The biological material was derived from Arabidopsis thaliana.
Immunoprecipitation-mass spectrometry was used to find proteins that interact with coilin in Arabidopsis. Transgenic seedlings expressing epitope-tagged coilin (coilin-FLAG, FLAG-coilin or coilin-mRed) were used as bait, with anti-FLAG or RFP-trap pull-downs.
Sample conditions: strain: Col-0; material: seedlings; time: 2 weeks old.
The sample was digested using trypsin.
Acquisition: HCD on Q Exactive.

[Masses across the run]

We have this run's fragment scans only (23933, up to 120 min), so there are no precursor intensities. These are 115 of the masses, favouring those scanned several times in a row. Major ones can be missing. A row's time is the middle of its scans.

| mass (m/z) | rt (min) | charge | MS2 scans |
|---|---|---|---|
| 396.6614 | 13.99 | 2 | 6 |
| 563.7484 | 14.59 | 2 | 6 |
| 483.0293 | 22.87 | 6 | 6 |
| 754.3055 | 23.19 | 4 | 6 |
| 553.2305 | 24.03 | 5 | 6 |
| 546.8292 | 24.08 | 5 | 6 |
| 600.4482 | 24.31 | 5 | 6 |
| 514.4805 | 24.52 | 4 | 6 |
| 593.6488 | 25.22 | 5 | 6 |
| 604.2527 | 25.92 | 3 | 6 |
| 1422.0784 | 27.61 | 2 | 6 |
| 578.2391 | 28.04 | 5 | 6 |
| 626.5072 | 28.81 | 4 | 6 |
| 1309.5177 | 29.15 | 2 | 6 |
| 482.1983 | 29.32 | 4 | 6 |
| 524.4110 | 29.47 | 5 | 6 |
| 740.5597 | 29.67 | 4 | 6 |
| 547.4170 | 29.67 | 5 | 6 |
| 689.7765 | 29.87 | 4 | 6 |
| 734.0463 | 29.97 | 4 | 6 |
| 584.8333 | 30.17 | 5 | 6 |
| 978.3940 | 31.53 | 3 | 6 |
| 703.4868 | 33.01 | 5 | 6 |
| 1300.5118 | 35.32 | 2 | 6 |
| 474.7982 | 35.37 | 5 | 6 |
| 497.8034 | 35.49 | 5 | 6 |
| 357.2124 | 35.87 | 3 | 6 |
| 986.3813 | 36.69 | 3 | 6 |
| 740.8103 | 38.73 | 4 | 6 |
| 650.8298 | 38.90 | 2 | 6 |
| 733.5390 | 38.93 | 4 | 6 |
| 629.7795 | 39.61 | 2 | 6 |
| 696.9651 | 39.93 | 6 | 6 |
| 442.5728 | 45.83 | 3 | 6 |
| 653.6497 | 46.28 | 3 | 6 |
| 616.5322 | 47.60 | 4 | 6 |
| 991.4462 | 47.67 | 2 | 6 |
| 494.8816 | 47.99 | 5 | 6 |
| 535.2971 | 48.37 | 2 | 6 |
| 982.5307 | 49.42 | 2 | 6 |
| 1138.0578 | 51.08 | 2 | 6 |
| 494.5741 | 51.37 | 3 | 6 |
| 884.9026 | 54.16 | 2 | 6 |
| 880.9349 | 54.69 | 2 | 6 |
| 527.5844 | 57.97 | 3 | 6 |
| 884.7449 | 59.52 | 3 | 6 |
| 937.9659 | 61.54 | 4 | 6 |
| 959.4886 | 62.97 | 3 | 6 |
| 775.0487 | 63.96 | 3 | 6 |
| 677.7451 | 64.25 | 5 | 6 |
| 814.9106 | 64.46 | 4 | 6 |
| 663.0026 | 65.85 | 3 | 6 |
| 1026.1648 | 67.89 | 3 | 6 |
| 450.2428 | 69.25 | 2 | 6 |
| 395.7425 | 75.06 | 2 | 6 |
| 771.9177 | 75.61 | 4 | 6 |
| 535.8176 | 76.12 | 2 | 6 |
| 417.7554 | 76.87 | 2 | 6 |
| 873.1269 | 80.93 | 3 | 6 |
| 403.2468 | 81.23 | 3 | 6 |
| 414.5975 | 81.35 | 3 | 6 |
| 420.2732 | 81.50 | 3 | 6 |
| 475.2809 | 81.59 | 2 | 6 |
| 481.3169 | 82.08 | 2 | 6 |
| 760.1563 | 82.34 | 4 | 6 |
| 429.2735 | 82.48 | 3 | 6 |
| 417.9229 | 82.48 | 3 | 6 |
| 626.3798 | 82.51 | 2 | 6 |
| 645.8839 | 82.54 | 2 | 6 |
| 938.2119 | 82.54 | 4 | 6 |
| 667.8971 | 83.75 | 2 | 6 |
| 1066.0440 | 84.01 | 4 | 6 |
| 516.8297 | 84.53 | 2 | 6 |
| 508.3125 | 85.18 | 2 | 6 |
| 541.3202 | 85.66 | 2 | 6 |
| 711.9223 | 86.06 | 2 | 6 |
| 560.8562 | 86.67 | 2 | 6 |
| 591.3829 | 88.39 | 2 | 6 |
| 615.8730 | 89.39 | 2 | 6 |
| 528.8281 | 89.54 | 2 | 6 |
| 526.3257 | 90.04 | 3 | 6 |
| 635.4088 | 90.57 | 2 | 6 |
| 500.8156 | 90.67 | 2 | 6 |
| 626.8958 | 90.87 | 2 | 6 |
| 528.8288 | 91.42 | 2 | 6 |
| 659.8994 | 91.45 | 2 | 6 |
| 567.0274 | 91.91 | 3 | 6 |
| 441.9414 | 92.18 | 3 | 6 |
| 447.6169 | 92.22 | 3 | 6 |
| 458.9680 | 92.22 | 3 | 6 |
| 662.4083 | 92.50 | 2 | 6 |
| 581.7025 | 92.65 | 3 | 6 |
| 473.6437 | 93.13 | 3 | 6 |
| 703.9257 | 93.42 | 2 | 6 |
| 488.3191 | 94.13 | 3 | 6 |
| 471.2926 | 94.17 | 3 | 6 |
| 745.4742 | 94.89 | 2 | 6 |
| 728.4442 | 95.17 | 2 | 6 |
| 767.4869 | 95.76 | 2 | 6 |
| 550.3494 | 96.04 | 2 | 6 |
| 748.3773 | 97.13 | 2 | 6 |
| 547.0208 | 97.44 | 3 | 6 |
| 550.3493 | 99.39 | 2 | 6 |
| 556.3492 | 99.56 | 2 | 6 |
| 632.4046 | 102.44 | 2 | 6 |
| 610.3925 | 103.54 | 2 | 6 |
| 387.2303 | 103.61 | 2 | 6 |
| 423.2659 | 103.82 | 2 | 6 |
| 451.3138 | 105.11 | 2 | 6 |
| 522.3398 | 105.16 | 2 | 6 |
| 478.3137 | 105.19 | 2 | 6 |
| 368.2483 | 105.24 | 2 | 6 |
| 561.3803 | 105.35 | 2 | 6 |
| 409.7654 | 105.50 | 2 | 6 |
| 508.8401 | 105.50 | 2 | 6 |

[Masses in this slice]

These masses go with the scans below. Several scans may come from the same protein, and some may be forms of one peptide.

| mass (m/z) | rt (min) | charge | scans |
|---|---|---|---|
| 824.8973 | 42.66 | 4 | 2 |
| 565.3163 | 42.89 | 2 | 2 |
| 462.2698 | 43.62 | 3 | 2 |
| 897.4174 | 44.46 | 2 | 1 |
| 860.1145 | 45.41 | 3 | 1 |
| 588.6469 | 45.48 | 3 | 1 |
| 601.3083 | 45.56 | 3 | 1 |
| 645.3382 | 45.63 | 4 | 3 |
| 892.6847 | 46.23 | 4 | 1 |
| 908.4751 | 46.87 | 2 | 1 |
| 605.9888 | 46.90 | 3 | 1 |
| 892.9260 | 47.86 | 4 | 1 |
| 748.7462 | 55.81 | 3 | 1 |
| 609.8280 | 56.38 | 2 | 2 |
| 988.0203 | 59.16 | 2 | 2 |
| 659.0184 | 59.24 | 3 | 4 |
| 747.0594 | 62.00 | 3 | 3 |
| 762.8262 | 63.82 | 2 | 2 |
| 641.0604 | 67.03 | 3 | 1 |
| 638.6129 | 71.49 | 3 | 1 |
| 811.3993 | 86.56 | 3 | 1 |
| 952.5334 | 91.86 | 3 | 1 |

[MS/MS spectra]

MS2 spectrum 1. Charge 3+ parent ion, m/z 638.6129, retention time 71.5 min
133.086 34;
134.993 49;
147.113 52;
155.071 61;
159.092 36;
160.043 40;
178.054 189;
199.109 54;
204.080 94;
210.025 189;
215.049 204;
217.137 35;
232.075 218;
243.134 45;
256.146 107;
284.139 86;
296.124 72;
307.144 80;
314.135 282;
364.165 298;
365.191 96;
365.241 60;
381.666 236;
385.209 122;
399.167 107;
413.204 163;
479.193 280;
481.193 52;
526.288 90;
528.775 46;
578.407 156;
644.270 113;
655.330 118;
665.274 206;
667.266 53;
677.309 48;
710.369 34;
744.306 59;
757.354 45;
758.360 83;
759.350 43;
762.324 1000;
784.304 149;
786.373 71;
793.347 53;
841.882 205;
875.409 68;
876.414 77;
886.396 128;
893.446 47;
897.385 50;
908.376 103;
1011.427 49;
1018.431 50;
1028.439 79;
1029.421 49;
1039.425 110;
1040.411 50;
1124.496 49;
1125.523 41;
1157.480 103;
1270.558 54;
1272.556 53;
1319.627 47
Candidate sequences:
  AC[Carbamidomethyl]PTDVLEMIPWDGC[Carbamidomethyl]K with a sodium ion in place of a proton (+21.982 Da) (unlocalised): 0.90
From: Photosystem I iron-sulfur center (psaC, P62090)
Peak annotations: 147.113 y1, 159.092 W immonium, 199.109 internal PT, 204.080 a2, 232.075 b2, 256.146 internal PW-CO, 284.139 internal PW, 296.124 internal PTD-H2O, 307.144 y2, 314.135 internal PTD, 364.165 y3, 381.666 y6²⁺, 399.167 internal PWD, 413.204 internal PTDV, 479.193 y4, 526.288 internal PTDVL, 644.270 b6, 665.274 y5, 677.309 internal PTDVLE[Cation:Na], 744.306 y6-H2O, 757.354 b7, 762.324 y6, 793.347 y13²⁺, 841.882 y14²⁺, 875.409 y7, 908.376 b8, 1011.427 a9, 1039.425 b9, 1157.480 y9, 1270.558 y10

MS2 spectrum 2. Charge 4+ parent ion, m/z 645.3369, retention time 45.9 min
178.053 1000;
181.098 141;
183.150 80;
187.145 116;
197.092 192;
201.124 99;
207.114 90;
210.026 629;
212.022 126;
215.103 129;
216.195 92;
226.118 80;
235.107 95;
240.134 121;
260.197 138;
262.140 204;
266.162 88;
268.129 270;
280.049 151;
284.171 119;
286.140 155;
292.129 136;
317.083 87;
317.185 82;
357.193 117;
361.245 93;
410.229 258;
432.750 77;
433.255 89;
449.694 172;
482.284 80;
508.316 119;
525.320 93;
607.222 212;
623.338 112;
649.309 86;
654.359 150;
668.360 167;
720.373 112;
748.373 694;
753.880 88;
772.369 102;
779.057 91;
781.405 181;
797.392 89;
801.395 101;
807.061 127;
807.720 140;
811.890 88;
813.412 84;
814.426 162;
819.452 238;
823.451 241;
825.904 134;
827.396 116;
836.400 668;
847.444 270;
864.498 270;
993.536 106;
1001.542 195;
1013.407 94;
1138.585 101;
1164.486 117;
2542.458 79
Candidate sequences:
  [Acetyl]-ATAYQPMKPGKAGLEEPLEQIHK: 0.90
From: Small ribosomal subunit protein uS10z/uS10x (RPS20A, P49200)
Peak annotations: 197.092 b2-H2O, 215.103 b2, 266.162 y2-H2O, 268.129 b3-H2O, 284.171 y2, 286.140 b3, 357.193 internal PMK, 432.750 y7²⁺, 525.320 y4, 654.359 y5, 720.373 b14-NH3²⁺, 823.451 y15²⁺, 864.498 y7, 993.536 y8, 1001.542 y18²⁺, 1138.585 y20-NH3²⁺

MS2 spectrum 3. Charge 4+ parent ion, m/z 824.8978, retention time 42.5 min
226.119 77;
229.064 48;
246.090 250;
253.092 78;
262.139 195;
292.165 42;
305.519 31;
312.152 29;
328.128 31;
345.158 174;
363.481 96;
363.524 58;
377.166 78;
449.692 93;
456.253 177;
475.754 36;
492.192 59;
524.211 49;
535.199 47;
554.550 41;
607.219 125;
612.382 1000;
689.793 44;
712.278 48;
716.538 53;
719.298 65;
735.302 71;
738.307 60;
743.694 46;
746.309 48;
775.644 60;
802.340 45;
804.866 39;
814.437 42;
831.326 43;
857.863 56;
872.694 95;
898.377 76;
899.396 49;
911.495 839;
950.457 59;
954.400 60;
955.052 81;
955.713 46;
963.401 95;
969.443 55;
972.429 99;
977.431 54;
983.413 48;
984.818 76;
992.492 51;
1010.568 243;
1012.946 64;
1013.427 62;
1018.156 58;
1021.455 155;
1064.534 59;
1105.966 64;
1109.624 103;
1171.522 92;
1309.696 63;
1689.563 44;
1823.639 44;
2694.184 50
Candidate sequences:
  NMVSNGEVMHAGATDGSSKNAEVVPSDPQVIR: 0.90
From: Histone acetyltransferase type B catalytic subunit (HAG2, Q9FJT8)
Peak annotations: 226.119 internal PQ, 229.064 b2-NH3, 246.090 b2, 328.128 b3-NH3, 345.158 b3, 456.253 y8²⁺, 612.382 y5, 814.437 y7, 911.495 y8, 984.818 y29³⁺, 1010.568 y9, 1021.455 b21-NH3²⁺, 1109.624 y10, 1309.696 y12

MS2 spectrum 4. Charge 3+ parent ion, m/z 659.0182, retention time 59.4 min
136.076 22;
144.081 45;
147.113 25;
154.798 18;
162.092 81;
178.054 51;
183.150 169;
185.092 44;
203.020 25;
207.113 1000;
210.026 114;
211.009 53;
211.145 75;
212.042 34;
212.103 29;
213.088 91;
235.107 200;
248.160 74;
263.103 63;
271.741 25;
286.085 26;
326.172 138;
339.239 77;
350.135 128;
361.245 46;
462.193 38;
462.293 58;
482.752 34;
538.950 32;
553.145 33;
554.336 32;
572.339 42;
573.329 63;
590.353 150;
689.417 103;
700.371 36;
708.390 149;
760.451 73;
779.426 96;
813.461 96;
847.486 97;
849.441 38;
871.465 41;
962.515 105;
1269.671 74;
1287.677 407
Candidate sequences:
  SFDPIKPDIDSAVQTLTK: 0.99
From: Histone acetyltransferase type B catalytic subunit (HAG2, Q9FJT8)
Peak annotations: 147.113 y1, 183.150 internal PI-CO, 185.092 internal DP-CO, 207.113 a2, 211.145 internal PI, 213.088 internal DP, 235.107 b2, 248.160 y2, 263.103 internal FD, 326.172 internal DPI, 339.239 internal PIK, 350.135 b3, 361.245 y3, 462.293 y4, 572.339 y5-H2O, 573.329 y5-NH3, 590.353 y5, 689.417 y6, 708.390 y13²⁺, 760.451 y7, 813.461 y15²⁺, 847.486 y8, 962.515 y9, 1269.671 y12-H2O, 1287.677 y12

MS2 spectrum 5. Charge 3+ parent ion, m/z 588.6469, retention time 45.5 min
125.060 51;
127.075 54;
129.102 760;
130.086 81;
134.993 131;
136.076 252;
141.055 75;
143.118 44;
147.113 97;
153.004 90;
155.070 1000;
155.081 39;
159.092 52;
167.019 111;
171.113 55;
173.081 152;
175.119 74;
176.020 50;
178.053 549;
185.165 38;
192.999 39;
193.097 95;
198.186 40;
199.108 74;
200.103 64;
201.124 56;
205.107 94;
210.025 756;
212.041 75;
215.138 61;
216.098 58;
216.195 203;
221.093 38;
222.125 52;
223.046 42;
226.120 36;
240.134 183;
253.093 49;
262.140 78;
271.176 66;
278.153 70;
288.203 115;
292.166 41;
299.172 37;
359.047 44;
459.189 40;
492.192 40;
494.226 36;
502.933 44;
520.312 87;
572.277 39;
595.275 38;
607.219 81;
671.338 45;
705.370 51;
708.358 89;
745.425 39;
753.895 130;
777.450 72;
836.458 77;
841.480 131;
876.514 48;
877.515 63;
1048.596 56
Candidate sequences:
  EKPTMELVKLTSEMK: 0.90
From: Large ribosomal subunit protein eL13z (RPL13B, P41127)
Peak annotations: 129.102 y1-H2O, 130.086 y1-NH3, 147.113 y1, 240.134 b2-H2O, 278.153 y2, 494.226 y4, 502.933 y13³⁺, 595.275 y5, 705.370 y12²⁺, 708.358 y6, 753.895 y13²⁺, 836.458 y7, 1048.596 y9
Apparently also in the isolation window: AGAVVSGIPLYK, charge 2, m/z 587.84; its peaks: 200.103 b3, 299.172 b4, 520.312 y4, 777.450 y7, 876.514 y8

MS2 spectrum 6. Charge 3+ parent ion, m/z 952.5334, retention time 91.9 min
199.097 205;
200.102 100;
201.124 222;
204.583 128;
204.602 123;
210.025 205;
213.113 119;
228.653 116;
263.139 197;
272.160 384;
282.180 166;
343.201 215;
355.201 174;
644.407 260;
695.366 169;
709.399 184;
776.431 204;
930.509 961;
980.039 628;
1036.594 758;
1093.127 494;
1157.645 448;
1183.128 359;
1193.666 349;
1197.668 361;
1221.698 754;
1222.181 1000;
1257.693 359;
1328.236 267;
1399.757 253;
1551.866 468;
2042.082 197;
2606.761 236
Candidate sequences:
  SLAAAGAEILVGTWVPALNIFETSLRR: 0.90
From: Enoyl-[acyl-carrier-protein] reductase [NADH], chloroplastic (MOD1, Q9SLA8)
Peak annotations: 200.102 internal AAG, 201.124 b2, 272.160 b3, 282.180 internal PAL, 343.201 b4, 930.509 y16²⁺, 980.039 y17²⁺, 1036.594 y18²⁺, 1093.127 y19²⁺, 1157.645 y20²⁺, 1221.698 y22²⁺, 1328.236 y25²⁺, 1399.757 y12-NH3

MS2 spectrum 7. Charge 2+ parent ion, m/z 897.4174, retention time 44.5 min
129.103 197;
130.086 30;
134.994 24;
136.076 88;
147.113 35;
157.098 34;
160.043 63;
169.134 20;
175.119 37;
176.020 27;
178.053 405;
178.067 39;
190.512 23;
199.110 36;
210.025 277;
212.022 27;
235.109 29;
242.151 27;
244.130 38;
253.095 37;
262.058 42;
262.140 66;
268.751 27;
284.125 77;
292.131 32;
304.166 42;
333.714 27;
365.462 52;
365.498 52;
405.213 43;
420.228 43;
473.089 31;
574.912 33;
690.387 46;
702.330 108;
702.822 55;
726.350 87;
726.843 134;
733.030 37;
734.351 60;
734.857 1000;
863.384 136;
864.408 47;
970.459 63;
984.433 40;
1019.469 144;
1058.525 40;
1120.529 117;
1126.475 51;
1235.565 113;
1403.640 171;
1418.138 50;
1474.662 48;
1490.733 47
Candidate sequences:
  VGFSPADTGVEANEC[Carbamidomethyl]IK: 0.90
From: Histone acetyltransferase type B catalytic subunit (HAG2, Q9FJT8)
Peak annotations: 129.103 a2, 130.086 y1-NH3, 147.113 y1, 157.098 b2, 284.125 internal PAD, 292.131 internal GFS, 304.166 b3, 420.228 y3, 702.330 y13²⁺, 734.351 y6, 863.384 y7, 1019.469 y9, 1120.529 y10, 1235.565 y11, 1403.640 y13

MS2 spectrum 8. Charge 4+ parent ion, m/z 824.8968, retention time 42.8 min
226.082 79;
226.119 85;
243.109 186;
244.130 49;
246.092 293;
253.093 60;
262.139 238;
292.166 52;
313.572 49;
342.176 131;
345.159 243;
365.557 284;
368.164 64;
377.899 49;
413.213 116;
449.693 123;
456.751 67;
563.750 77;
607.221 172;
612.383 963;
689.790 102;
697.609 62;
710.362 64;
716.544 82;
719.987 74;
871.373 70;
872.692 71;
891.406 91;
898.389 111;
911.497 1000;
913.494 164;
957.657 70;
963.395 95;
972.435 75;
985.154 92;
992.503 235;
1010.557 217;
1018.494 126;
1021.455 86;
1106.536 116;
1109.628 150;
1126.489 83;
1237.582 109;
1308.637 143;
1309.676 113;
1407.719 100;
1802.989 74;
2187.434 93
Same precursor as scan 3 and at about the same time. Recurring here: that scan's b2, b3, y5, y8, y9 and y10.
Candidate sequences:
  NMVSNGEVMHAGATDGSSKNAEVVPSDPQVIR: 0.60
From: Histone acetyltransferase type B catalytic subunit (HAG2, Q9FJT8), if the peptide is right
Peak annotations: 226.119 internal PQ, 246.092 b2, 345.159 b3, 612.383 y5, 911.497 y8, 1010.557 y9, 1021.455 b21-NH3²⁺, 1109.628 y10

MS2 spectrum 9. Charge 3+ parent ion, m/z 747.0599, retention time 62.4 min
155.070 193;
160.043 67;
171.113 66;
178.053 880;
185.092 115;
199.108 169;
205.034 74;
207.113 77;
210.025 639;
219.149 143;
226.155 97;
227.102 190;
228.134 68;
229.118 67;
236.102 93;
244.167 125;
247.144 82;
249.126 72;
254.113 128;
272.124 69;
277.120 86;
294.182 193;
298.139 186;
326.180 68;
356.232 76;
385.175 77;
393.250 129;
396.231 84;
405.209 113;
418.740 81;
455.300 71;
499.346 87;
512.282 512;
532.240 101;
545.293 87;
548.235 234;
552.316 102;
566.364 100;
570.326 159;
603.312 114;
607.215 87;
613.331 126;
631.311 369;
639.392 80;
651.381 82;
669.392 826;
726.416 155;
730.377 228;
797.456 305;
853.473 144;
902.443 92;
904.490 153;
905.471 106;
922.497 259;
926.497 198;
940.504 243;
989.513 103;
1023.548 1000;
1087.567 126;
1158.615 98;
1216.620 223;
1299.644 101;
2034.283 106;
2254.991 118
Candidate sequences:
  KQVVDVPSSFEPEASFVVFK: 0.99
From: Histone acetyltransferase type B catalytic subunit (HAG2, Q9FJT8)
Peak annotations: 185.092 internal PS, 199.108 internal EP-CO, 219.149 b4-H2O²⁺, 227.102 internal EP, 228.134 internal QV, 247.144 internal FV, 254.113 internal PSS-H2O, 272.124 internal PSS, 277.120 internal FE, 294.182 y2, 298.139 internal PEA, 356.232 b3, 385.175 internal PEAS, 393.250 y3, 455.300 b4, 512.282 y9²⁺, 532.240 internal PEASF, 548.235 internal PSSFE, 552.316 b5-H2O, 570.326 b5, 631.311 internal PEASFV, 639.392 y5, 651.381 b6-H2O, 669.392 b6, 726.416 y6, 797.456 y7, 853.473 b8, 922.497 b9-H2O, 926.497 y8, 940.504 b9, 1023.548 y9, 1087.567 b10, 1216.620 b11, 1299.644 y11

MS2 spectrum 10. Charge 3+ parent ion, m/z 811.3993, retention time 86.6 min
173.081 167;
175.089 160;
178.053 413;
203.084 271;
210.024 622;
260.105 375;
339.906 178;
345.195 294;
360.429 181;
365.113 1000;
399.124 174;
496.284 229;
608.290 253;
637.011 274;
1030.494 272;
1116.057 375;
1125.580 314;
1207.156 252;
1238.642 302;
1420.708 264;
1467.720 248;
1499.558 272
Candidate sequences:
  AMGIMNSFINDIFEKLASESSK: 0.90
From: Histone H2B.7 (At3g46030, Q9LZT0) (or a close relative)
Peak annotations: 175.089 a2, 203.084 b2, 260.105 b3, 608.290 y6, 1030.494 y18²⁺, 1125.580 y10, 1238.642 y11, 1467.720 y13

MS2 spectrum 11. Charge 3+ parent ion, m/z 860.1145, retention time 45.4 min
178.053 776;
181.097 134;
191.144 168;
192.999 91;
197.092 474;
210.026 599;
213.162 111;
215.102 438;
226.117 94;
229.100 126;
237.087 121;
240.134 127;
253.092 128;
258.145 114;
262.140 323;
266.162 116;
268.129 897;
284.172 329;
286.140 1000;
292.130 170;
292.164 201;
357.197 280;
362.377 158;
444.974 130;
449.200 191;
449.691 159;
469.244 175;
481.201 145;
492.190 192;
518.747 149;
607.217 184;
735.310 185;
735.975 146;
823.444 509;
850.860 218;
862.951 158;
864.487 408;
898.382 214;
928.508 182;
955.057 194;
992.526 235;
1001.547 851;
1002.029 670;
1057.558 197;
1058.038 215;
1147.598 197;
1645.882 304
The same neutral mass as scan 2, at another charge and at about the same time. The peaks in common include scan 2's b2, b3, y2, y7, y15²⁺ and y18²⁺.
Candidate sequences:
  [Acetyl]-ATAYQPMKPGKAGLEEPLEQIHK: 0.90
From: Small ribosomal subunit protein uS10z/uS10x (RPS20A, P49200)
Peak annotations: 197.092 b2-H2O, 215.102 b2, 226.117 internal QP, 229.100 internal PM, 258.145 a3, 266.162 y2-H2O, 268.129 b3-H2O, 284.172 y2, 286.140 b3, 292.130 internal YQ, 357.197 internal PMK, 449.200 b4, 823.444 y15²⁺, 864.487 y7, 992.526 y18-H2O²⁺, 1001.547 y18²⁺, 1645.882 y15

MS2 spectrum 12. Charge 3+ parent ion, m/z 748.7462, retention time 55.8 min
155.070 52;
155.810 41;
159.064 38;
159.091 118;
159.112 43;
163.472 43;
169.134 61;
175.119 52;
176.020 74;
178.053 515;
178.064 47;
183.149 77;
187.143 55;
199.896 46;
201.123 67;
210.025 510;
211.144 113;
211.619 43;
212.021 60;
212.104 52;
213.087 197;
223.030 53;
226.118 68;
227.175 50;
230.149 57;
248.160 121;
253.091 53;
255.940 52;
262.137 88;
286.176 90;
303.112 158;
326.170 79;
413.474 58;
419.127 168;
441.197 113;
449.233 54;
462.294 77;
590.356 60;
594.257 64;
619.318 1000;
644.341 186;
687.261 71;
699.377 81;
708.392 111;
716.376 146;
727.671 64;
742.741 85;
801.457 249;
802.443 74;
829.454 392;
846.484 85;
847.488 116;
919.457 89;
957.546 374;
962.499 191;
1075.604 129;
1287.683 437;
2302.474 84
Compared with scan 4, the neutral mass is about 269.18 Da heavier. The peaks in common include that scan's y2, y4, y5, y8, y9, y12 and y13²⁺. Shifted by that mass: scan 4's b3 to 619.318 (b5 here).
Candidate sequences:
  LRSFDPIKPDIDSAVQTLTK: 0.99
From: Histone acetyltransferase type B catalytic subunit (HAG2, Q9FJT8)
Peak annotations: 183.149 internal PI-CO, 211.144 internal PI, 213.087 internal DP, 230.149 y2-H2O, 248.160 y2, 326.170 internal DPI, 441.197 internal PDID, 462.294 y4, 590.356 y5, 619.318 b5, 644.341 y12²⁺, 699.377 b12²⁺, 708.392 y13²⁺, 716.376 b6, 742.741 prec-H2O³⁺, 801.457 a7, 829.454 b7, 847.488 y8, 957.546 b8, 962.499 y9, 1075.604 y10, 1287.683 y12

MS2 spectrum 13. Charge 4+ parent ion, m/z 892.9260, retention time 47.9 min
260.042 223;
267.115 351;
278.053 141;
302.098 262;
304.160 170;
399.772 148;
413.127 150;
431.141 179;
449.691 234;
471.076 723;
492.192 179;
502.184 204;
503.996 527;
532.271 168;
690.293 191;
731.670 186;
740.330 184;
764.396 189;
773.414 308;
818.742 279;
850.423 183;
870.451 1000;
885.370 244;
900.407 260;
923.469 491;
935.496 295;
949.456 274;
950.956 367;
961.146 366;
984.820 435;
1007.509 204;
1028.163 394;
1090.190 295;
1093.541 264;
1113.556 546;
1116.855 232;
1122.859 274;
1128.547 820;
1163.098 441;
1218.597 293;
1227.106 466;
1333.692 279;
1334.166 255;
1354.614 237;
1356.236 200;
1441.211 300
Candidate sequences:
  SVN[Deamidated]GEEANTNVQVDENKPDQEQQLKQLVEER: 0.70
  SVNGEEANTN[Deamidated]VQVDENKPDQEQQLKQLVEER: 0.10
  SVNGEEAN[Deamidated]TNVQVDENKPDQEQQLKQLVEER: 0.05
From: Histone acetyltransferase type B catalytic subunit (HAG2, Q9FJT8)
Peak annotations (best match): 302.098 internal N[Deamidated]GE, 304.160 y2, 431.141 internal N[Deamidated]GEE, 532.271 y4, 764.396 y12²⁺, 773.414 y6, 870.451 y14²⁺, 885.370 b9-H2O, 961.146 y24³⁺, 984.820 y25³⁺, 1113.556 y18²⁺, 1163.098 y19²⁺, 1218.597 y20-NH3²⁺, 1227.106 y20²⁺, 1333.692 y22²⁺, 1441.211 y24²⁺

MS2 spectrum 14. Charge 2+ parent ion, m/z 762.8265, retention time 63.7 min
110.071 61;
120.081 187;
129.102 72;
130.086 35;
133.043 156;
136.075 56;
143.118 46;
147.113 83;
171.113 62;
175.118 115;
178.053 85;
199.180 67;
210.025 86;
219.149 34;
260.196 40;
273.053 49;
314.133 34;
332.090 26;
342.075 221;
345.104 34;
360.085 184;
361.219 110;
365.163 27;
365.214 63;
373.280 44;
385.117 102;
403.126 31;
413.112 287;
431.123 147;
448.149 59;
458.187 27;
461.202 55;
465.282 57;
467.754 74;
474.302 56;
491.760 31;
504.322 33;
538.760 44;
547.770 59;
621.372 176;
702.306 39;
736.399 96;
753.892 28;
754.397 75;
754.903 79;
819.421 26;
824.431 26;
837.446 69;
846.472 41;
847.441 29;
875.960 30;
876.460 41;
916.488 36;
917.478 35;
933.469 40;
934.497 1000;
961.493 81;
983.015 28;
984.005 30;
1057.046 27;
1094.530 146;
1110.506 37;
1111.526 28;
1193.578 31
Candidate sequences:
  C[Pyro-carbamidomethyl]ESAC[Carbamidomethyl]PTDFLSVR: 0.75
From: Photosystem I iron-sulfur center (psaC, P62090), if the peptide is right
Peak annotations: 120.081 F immonium, 133.043 C(cam) immonium, 175.118 y1, 273.053 b2, 314.133 internal PTD, 332.090 a3, 342.075 b3-H2O, 360.085 b3, 361.219 y3, 403.126 a4, 413.112 b4-H2O, 431.123 b4, 448.149 internal ESAC[Carbamidomethyl], 461.202 internal PTDF, 467.754 y8²⁺, 474.302 y4, 538.760 y9-H2O²⁺, 547.770 y9²⁺, 621.372 y5, 736.399 y6, 837.446 y7, 916.488 y8-H2O, 917.478 y8-NH3, 934.497 y8, 1094.530 y9

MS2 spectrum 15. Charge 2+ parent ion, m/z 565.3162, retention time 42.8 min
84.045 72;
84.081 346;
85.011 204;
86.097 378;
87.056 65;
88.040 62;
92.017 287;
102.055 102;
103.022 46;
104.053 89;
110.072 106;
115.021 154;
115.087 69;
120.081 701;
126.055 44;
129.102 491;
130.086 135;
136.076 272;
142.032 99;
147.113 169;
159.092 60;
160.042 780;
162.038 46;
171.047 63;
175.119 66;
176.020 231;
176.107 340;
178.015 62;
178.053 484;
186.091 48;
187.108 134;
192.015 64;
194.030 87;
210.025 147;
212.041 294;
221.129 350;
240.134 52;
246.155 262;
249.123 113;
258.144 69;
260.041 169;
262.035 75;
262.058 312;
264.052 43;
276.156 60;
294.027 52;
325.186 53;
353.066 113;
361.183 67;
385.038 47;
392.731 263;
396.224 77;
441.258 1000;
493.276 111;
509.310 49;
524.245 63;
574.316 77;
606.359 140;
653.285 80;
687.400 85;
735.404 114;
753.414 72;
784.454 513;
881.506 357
Candidate sequences:
  FTPPLNAIEK: 0.99
From: Histone acetyltransferase type B catalytic subunit (HAG2, Q9FJT8)
Peak annotations: 84.045 E-H2O immonium, 84.081 K-NH3 immonium, 86.097 L/I immonium, 87.056 N immonium, 102.055 E immonium, 120.081 F immonium, 129.102 y1-H2O, 130.086 y1-NH3, 147.113 y1, 221.129 a2, 249.123 b2, 258.144 y2-H2O, 276.156 y2, 325.186 internal PLN, 392.731 y7²⁺, 396.224 internal PLNA, 441.258 y8²⁺, 493.276 internal PPLNA, 509.310 internal PLNAI, 574.316 y5, 606.359 internal PPLNAI, 687.400 y6, 784.454 y7, 881.506 y8

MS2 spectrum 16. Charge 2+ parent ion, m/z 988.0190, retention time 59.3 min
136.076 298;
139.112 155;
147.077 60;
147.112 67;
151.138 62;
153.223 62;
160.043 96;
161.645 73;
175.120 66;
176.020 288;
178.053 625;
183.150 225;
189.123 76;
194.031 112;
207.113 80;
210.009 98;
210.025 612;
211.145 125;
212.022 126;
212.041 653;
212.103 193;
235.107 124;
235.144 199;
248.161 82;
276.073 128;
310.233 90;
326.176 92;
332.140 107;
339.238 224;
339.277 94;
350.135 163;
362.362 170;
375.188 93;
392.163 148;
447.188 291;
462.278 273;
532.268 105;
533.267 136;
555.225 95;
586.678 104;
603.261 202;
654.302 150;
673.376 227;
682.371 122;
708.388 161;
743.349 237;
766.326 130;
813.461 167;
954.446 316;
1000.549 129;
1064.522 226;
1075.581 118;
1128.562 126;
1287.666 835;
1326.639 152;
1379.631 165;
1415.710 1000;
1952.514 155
The same neutral mass as scan 4, in a different charge state and at about the same time. Shared peaks include scan 4's b2, b3, y1, y2, y12, y13²⁺ and y15²⁺.
Candidate sequences:
  SFDPIKPDIDSAVQTLTK: 0.99
From: Histone acetyltransferase type B catalytic subunit (HAG2, Q9FJT8)
Peak annotations: 147.112 y1, 207.113 a2, 235.107 b2, 248.161 y2, 350.135 b3, 447.188 b4, 708.388 y13²⁺, 813.461 y15²⁺, 1075.581 y10, 1128.562 b10, 1287.666 y12

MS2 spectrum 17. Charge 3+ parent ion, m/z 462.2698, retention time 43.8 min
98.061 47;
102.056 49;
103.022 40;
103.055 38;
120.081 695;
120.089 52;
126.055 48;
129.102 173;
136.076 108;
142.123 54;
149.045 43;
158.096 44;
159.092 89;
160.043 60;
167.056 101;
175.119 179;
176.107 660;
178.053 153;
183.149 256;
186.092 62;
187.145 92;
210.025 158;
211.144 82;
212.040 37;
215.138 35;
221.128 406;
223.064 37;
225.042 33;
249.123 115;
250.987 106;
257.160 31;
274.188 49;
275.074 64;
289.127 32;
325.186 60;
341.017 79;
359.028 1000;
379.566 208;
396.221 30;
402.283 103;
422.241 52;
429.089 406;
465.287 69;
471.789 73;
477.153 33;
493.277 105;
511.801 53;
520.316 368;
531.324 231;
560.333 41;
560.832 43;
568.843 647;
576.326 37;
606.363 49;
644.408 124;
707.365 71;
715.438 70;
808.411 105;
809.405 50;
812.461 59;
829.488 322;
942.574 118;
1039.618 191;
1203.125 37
Against scan 15, the neutral mass is about 255.17 Da heavier. Recurring here: scan 15's b2. Shifted by that mass: scan 15's y1 to 402.283 (y3 here), y2 to 531.324 (y4 here), y5 to 829.488 (y7 here), y6 to 942.574 (y8 here), y7 to 1039.618 (y9 here).
Candidate sequences:
  FTPPLNAIEKVR: 0.99
From: Histone acetyltransferase type B catalytic subunit (HAG2, Q9FJT8)
Peak annotations: 102.056 E immonium, 120.081 F immonium, 175.119 y1, 183.149 internal PL-CO, 211.144 internal PL, 221.128 a2, 249.123 b2, 257.160 y2-NH3, 274.188 y2, 325.186 internal PLN, 379.566 y10³⁺, 396.221 internal PLNA, 402.283 y3, 422.241 internal PPLN, 471.789 y8²⁺, 493.277 internal PPLNA, 511.801 y9-NH3²⁺, 520.316 y9²⁺, 531.324 y4, 560.333 y10-NH3²⁺, 560.832 y10-NH3²⁺+i, 568.843 y10²⁺, 606.363 internal PPLNAI, 644.408 y5, 715.438 y6, 812.461 y7-NH3, 829.488 y7, 942.574 y8, 1039.618 y9

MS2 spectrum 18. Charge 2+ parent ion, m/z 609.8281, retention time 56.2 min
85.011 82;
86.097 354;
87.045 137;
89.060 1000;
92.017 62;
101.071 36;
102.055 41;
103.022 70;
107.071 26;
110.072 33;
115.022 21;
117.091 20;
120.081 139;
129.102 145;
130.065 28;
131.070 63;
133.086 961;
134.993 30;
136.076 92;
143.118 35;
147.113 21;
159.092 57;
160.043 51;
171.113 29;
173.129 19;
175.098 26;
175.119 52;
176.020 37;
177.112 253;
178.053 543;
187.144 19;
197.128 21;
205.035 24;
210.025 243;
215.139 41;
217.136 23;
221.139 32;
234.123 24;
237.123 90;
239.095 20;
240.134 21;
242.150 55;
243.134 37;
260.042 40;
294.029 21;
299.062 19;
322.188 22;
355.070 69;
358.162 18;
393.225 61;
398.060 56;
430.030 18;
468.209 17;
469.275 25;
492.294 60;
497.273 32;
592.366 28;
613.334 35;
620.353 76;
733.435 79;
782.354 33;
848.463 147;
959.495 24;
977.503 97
Candidate sequences:
  QLEDLKMVDK: 0.90
From: CCHC-type domain-containing protein (Q9LJD1)
Peak annotations: 86.097 L/I immonium, 101.071 a1, 102.055 E immonium, 129.102 y1-H2O, 147.113 y1, 242.150 b2, 468.209 b4-H2O, 620.353 y5, 733.435 y6, 848.463 y7, 959.495 y8-H2O, 977.503 y8

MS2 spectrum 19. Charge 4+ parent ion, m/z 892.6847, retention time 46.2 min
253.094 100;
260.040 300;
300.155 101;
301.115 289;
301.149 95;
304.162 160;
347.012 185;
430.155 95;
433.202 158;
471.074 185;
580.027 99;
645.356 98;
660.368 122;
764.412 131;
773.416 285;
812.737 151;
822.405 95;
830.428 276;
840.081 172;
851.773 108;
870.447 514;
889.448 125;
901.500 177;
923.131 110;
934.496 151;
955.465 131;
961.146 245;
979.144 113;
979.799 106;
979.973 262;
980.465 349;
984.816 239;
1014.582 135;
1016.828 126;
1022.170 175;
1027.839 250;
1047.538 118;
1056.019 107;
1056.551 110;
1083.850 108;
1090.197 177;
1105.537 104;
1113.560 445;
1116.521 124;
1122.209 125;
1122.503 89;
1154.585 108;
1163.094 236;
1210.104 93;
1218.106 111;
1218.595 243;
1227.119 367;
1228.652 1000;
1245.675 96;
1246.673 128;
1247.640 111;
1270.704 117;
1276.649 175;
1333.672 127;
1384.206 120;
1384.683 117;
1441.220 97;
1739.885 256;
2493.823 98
Candidate sequences:
  SVNGEEANTNVQVDENKPDQEQQLKQLVEER: 0.99
From: Histone acetyltransferase type B catalytic subunit (HAG2, Q9FJT8)
Peak annotations: 301.115 internal NGE, 301.149 b3, 304.162 y2, 430.155 internal NGEE, 433.202 y3, 645.356 y5, 764.412 y12²⁺, 773.416 y6, 870.447 y14²⁺, 889.448 y22³⁺, 901.500 y7, 923.131 y23³⁺, 934.496 y15²⁺, 961.146 y24³⁺, 984.816 y25³⁺, 1014.582 y8, 1027.839 y26³⁺, 1047.538 y17-NH3²⁺, 1056.019 y17²⁺, 1113.560 y18²⁺, 1154.585 y19-NH3²⁺, 1163.094 y19²⁺, 1218.106 y20-H2O²⁺, 1218.595 y20-NH3²⁺, 1227.119 y20²⁺, 1270.704 y10, 1276.649 y21²⁺, 1333.672 y22²⁺, 1384.206 y23²⁺, 1441.220 y24²⁺, 1739.885 y14

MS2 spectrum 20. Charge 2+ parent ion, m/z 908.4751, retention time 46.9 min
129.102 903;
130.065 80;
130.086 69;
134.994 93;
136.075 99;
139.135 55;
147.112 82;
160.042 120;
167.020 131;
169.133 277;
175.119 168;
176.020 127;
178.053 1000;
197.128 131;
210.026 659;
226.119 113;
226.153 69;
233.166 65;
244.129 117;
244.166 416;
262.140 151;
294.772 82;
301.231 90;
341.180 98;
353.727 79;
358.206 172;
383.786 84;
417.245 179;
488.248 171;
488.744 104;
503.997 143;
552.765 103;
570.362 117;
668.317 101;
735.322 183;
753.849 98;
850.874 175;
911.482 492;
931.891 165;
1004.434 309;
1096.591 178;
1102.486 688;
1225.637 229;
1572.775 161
Candidate sequences:
  VSFSGIEGKPEDVLNPK: 0.90
From: Nucleic acid-binding, OB-fold-like protein (At2g40660, Q93VB0)
Peak annotations: 129.102 y1-H2O, 130.086 y1-NH3, 147.112 y1, 226.153 y2-H2O, 244.166 y2, 341.180 y3-NH3, 358.206 y3, 570.362 y5, 668.317 internal PEDVLN, 911.482 y8, 1096.591 y10, 1225.637 y11, 1572.775 b15

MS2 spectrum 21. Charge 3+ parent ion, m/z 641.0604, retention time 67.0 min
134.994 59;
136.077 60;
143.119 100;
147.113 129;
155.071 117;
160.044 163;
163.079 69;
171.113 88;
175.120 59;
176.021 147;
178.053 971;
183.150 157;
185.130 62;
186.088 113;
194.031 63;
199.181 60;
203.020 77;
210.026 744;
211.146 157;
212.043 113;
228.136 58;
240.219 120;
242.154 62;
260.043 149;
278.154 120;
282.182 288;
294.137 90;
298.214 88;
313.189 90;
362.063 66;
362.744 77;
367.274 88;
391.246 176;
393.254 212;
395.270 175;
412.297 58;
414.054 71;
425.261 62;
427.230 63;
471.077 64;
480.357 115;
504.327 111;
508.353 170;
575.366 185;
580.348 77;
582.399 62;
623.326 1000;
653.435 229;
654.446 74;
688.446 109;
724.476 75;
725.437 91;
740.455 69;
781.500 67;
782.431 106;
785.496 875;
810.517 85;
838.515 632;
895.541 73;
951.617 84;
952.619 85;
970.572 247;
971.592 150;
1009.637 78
Candidate sequences:
  KVAILGAAGGIGQPLALLMK: 0.99
From: Malate dehydrogenase 1, mitochondrial (At1g53240, Q9ZP06)
Peak annotations: 143.119 internal VA-CO, 147.113 y1, 171.113 internal VA, 185.130 internal AI, 186.088 internal GQ, 211.146 b2-NH3, 228.136 internal GGI, 278.154 y2, 282.182 b3-NH3, 298.214 internal AIL, 313.189 internal LGAA, 362.744 b8²⁺, 391.246 b9²⁺, 393.254 y7²⁺, 395.270 b4-NH3, 412.297 b4, 504.327 y4, 508.353 b5-NH3, 575.366 y5, 582.399 b6, 653.435 b7, 688.446 y6, 724.476 b8, 781.500 b9, 785.496 y7, 838.515 b10, 951.617 b11, 952.619 b11+i, 970.572 y9

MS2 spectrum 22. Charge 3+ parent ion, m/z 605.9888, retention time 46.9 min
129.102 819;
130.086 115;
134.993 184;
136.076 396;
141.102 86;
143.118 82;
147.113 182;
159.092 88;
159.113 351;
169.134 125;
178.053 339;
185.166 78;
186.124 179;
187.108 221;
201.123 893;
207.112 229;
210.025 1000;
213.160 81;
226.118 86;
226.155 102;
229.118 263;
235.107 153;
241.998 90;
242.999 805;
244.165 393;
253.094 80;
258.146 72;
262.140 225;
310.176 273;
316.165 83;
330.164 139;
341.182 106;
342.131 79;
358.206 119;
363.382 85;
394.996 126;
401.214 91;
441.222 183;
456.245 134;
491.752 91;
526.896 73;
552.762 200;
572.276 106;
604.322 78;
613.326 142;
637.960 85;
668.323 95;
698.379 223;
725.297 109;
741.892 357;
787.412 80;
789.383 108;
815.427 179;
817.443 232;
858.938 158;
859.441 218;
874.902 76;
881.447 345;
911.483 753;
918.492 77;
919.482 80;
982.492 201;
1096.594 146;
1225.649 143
The same neutral mass as scan 20, at another charge and at about the same time. Shared peaks include scan 20's y1, y2, y3, y8, y10 and y11.
Candidate sequences:
  VSFSGIEGKPEDVLNPK: 0.99
From: Nucleic acid-binding, OB-fold-like protein (At2g40660, Q93VB0)
Peak annotations: 129.102 y1-H2O, 130.086 y1-NH3, 147.113 y1, 159.113 a2, 187.108 b2, 226.155 y2-H2O, 244.165 y2, 258.146 internal SGI, 316.165 b3-H2O, 341.182 y3-NH3, 342.131 internal PED, 358.206 y3, 456.245 y8²⁺, 604.322 y11-H2O²⁺, 613.326 y11²⁺, 668.323 internal PEDVLN, 698.379 y13²⁺, 741.892 y14²⁺, 815.427 y15²⁺, 858.938 y16²⁺, 859.441 y16²⁺+i, 911.483 y8, 1096.594 y10, 1225.649 y11

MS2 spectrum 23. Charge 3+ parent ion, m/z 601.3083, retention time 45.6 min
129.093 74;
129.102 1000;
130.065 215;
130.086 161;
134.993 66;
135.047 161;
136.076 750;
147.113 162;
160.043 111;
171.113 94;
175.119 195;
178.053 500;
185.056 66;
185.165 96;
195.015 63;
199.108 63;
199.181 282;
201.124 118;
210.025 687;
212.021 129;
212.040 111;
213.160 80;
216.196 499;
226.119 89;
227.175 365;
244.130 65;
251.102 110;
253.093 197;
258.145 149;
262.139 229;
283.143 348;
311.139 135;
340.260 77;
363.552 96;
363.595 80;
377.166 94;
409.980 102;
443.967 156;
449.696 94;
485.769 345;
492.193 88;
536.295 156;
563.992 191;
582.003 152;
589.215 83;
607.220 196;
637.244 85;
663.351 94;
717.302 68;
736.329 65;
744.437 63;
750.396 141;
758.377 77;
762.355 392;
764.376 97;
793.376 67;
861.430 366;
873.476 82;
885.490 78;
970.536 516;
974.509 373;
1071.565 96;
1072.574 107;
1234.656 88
Candidate sequences:
  SGIYFYTPEQEKLAR: 0.99
From: Peptide methionine sulfoxide reductase A2 (MRSA2, Q9LY15) (or a close relative)
Peak annotations: 136.076 Y immonium, 175.119 y1, 258.145 b3, 485.769 y8²⁺, 536.295 y9²⁺, 744.437 y6, 764.376 y12-NH3²⁺, 873.476 y7, 970.536 y8, 1071.565 y9, 1072.574 y9+i, 1234.656 y10

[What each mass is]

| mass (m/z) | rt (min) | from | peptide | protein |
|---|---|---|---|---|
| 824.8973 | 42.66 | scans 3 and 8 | NMVSNGEVMHAGATDGSSKNAEVVPSDPQVIR | HAG2 |
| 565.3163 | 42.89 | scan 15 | FTPPLNAIEK | HAG2 |
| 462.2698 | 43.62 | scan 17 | FTPPLNAIEKVR | HAG2 |
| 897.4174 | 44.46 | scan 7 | VGFSPADTGVEANEC[Carbamidomethyl]IK | HAG2 |
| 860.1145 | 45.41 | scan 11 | [Acetyl]-ATAYQPMKPGKAGLEEPLEQIHK | RPS20A |
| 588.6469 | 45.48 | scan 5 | EKPTMELVKLTSEMK | RPL13B |
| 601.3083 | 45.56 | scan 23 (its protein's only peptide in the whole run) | SGIYFYTPEQEKLAR | MRSA2 (or a close relative) (rests on one peptide) |
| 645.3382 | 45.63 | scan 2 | [Acetyl]-ATAYQPMKPGKAGLEEPLEQIHK | RPS20A |
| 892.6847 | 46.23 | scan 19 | SVNGEEANTNVQVDENKPDQEQQLKQLVEER | HAG2 |
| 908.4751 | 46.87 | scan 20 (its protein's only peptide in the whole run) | VSFSGIEGKPEDVLNPK | Nucleic acid-binding, OB-fold-like protein (Q93VB0) (rests on one peptide) |
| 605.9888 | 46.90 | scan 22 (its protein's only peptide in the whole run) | VSFSGIEGKPEDVLNPK | Nucleic acid-binding, OB-fold-like protein (Q93VB0) (rests on one peptide) |
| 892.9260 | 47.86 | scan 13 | SVN[Deamidated]GEEANTNVQVDENKPDQEQQLKQLVEER (uncertain) | HAG2 |
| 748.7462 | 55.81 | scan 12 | LRSFDPIKPDIDSAVQTLTK | HAG2 |
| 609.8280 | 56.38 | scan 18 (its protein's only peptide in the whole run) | QLEDLKMVDK | CCHC-type domain-containing protein (Q9LJD1) (rests on one peptide) |
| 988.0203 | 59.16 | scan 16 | SFDPIKPDIDSAVQTLTK | HAG2 |
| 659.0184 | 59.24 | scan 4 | SFDPIKPDIDSAVQTLTK | HAG2 |
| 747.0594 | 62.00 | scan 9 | KQVVDVPSSFEPEASFVVFK | HAG2 |
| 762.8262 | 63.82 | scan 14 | C[Pyro-carbamidomethyl]ESAC[Carbamidomethyl]PTDFLSVR (uncertain) | psaC, if the peptide is right |
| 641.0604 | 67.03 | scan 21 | KVAILGAAGGIGQPLALLMK | At1g53240 |
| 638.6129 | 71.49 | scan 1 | AC[Carbamidomethyl]PTDVLEMIPWDGC[Carbamidomethyl]K, carrying a sodium ion in place of a proton (+21.982 Da) at an undetermined site | psaC |
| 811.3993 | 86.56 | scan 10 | AMGIMNSFINDIFEKLASESSK | At3g46030 (or a close relative) |
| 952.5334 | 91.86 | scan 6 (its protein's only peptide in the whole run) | SLAAAGAEILVGTWVPALNIFETSLRR | MOD1 (rests on one peptide) |

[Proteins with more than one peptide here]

- Scans 3, 4, 7, 9, 12, 13, 15, 16, 17 and 19: 8 peptides of Histone acetyltransferase type B catalytic subunit (HAG2, Q9FJT8). These scans cover residues 21-37, 140-171, 301-320, 332-343 and 397-447 of its 467 residues. Scan 8 may belong here too.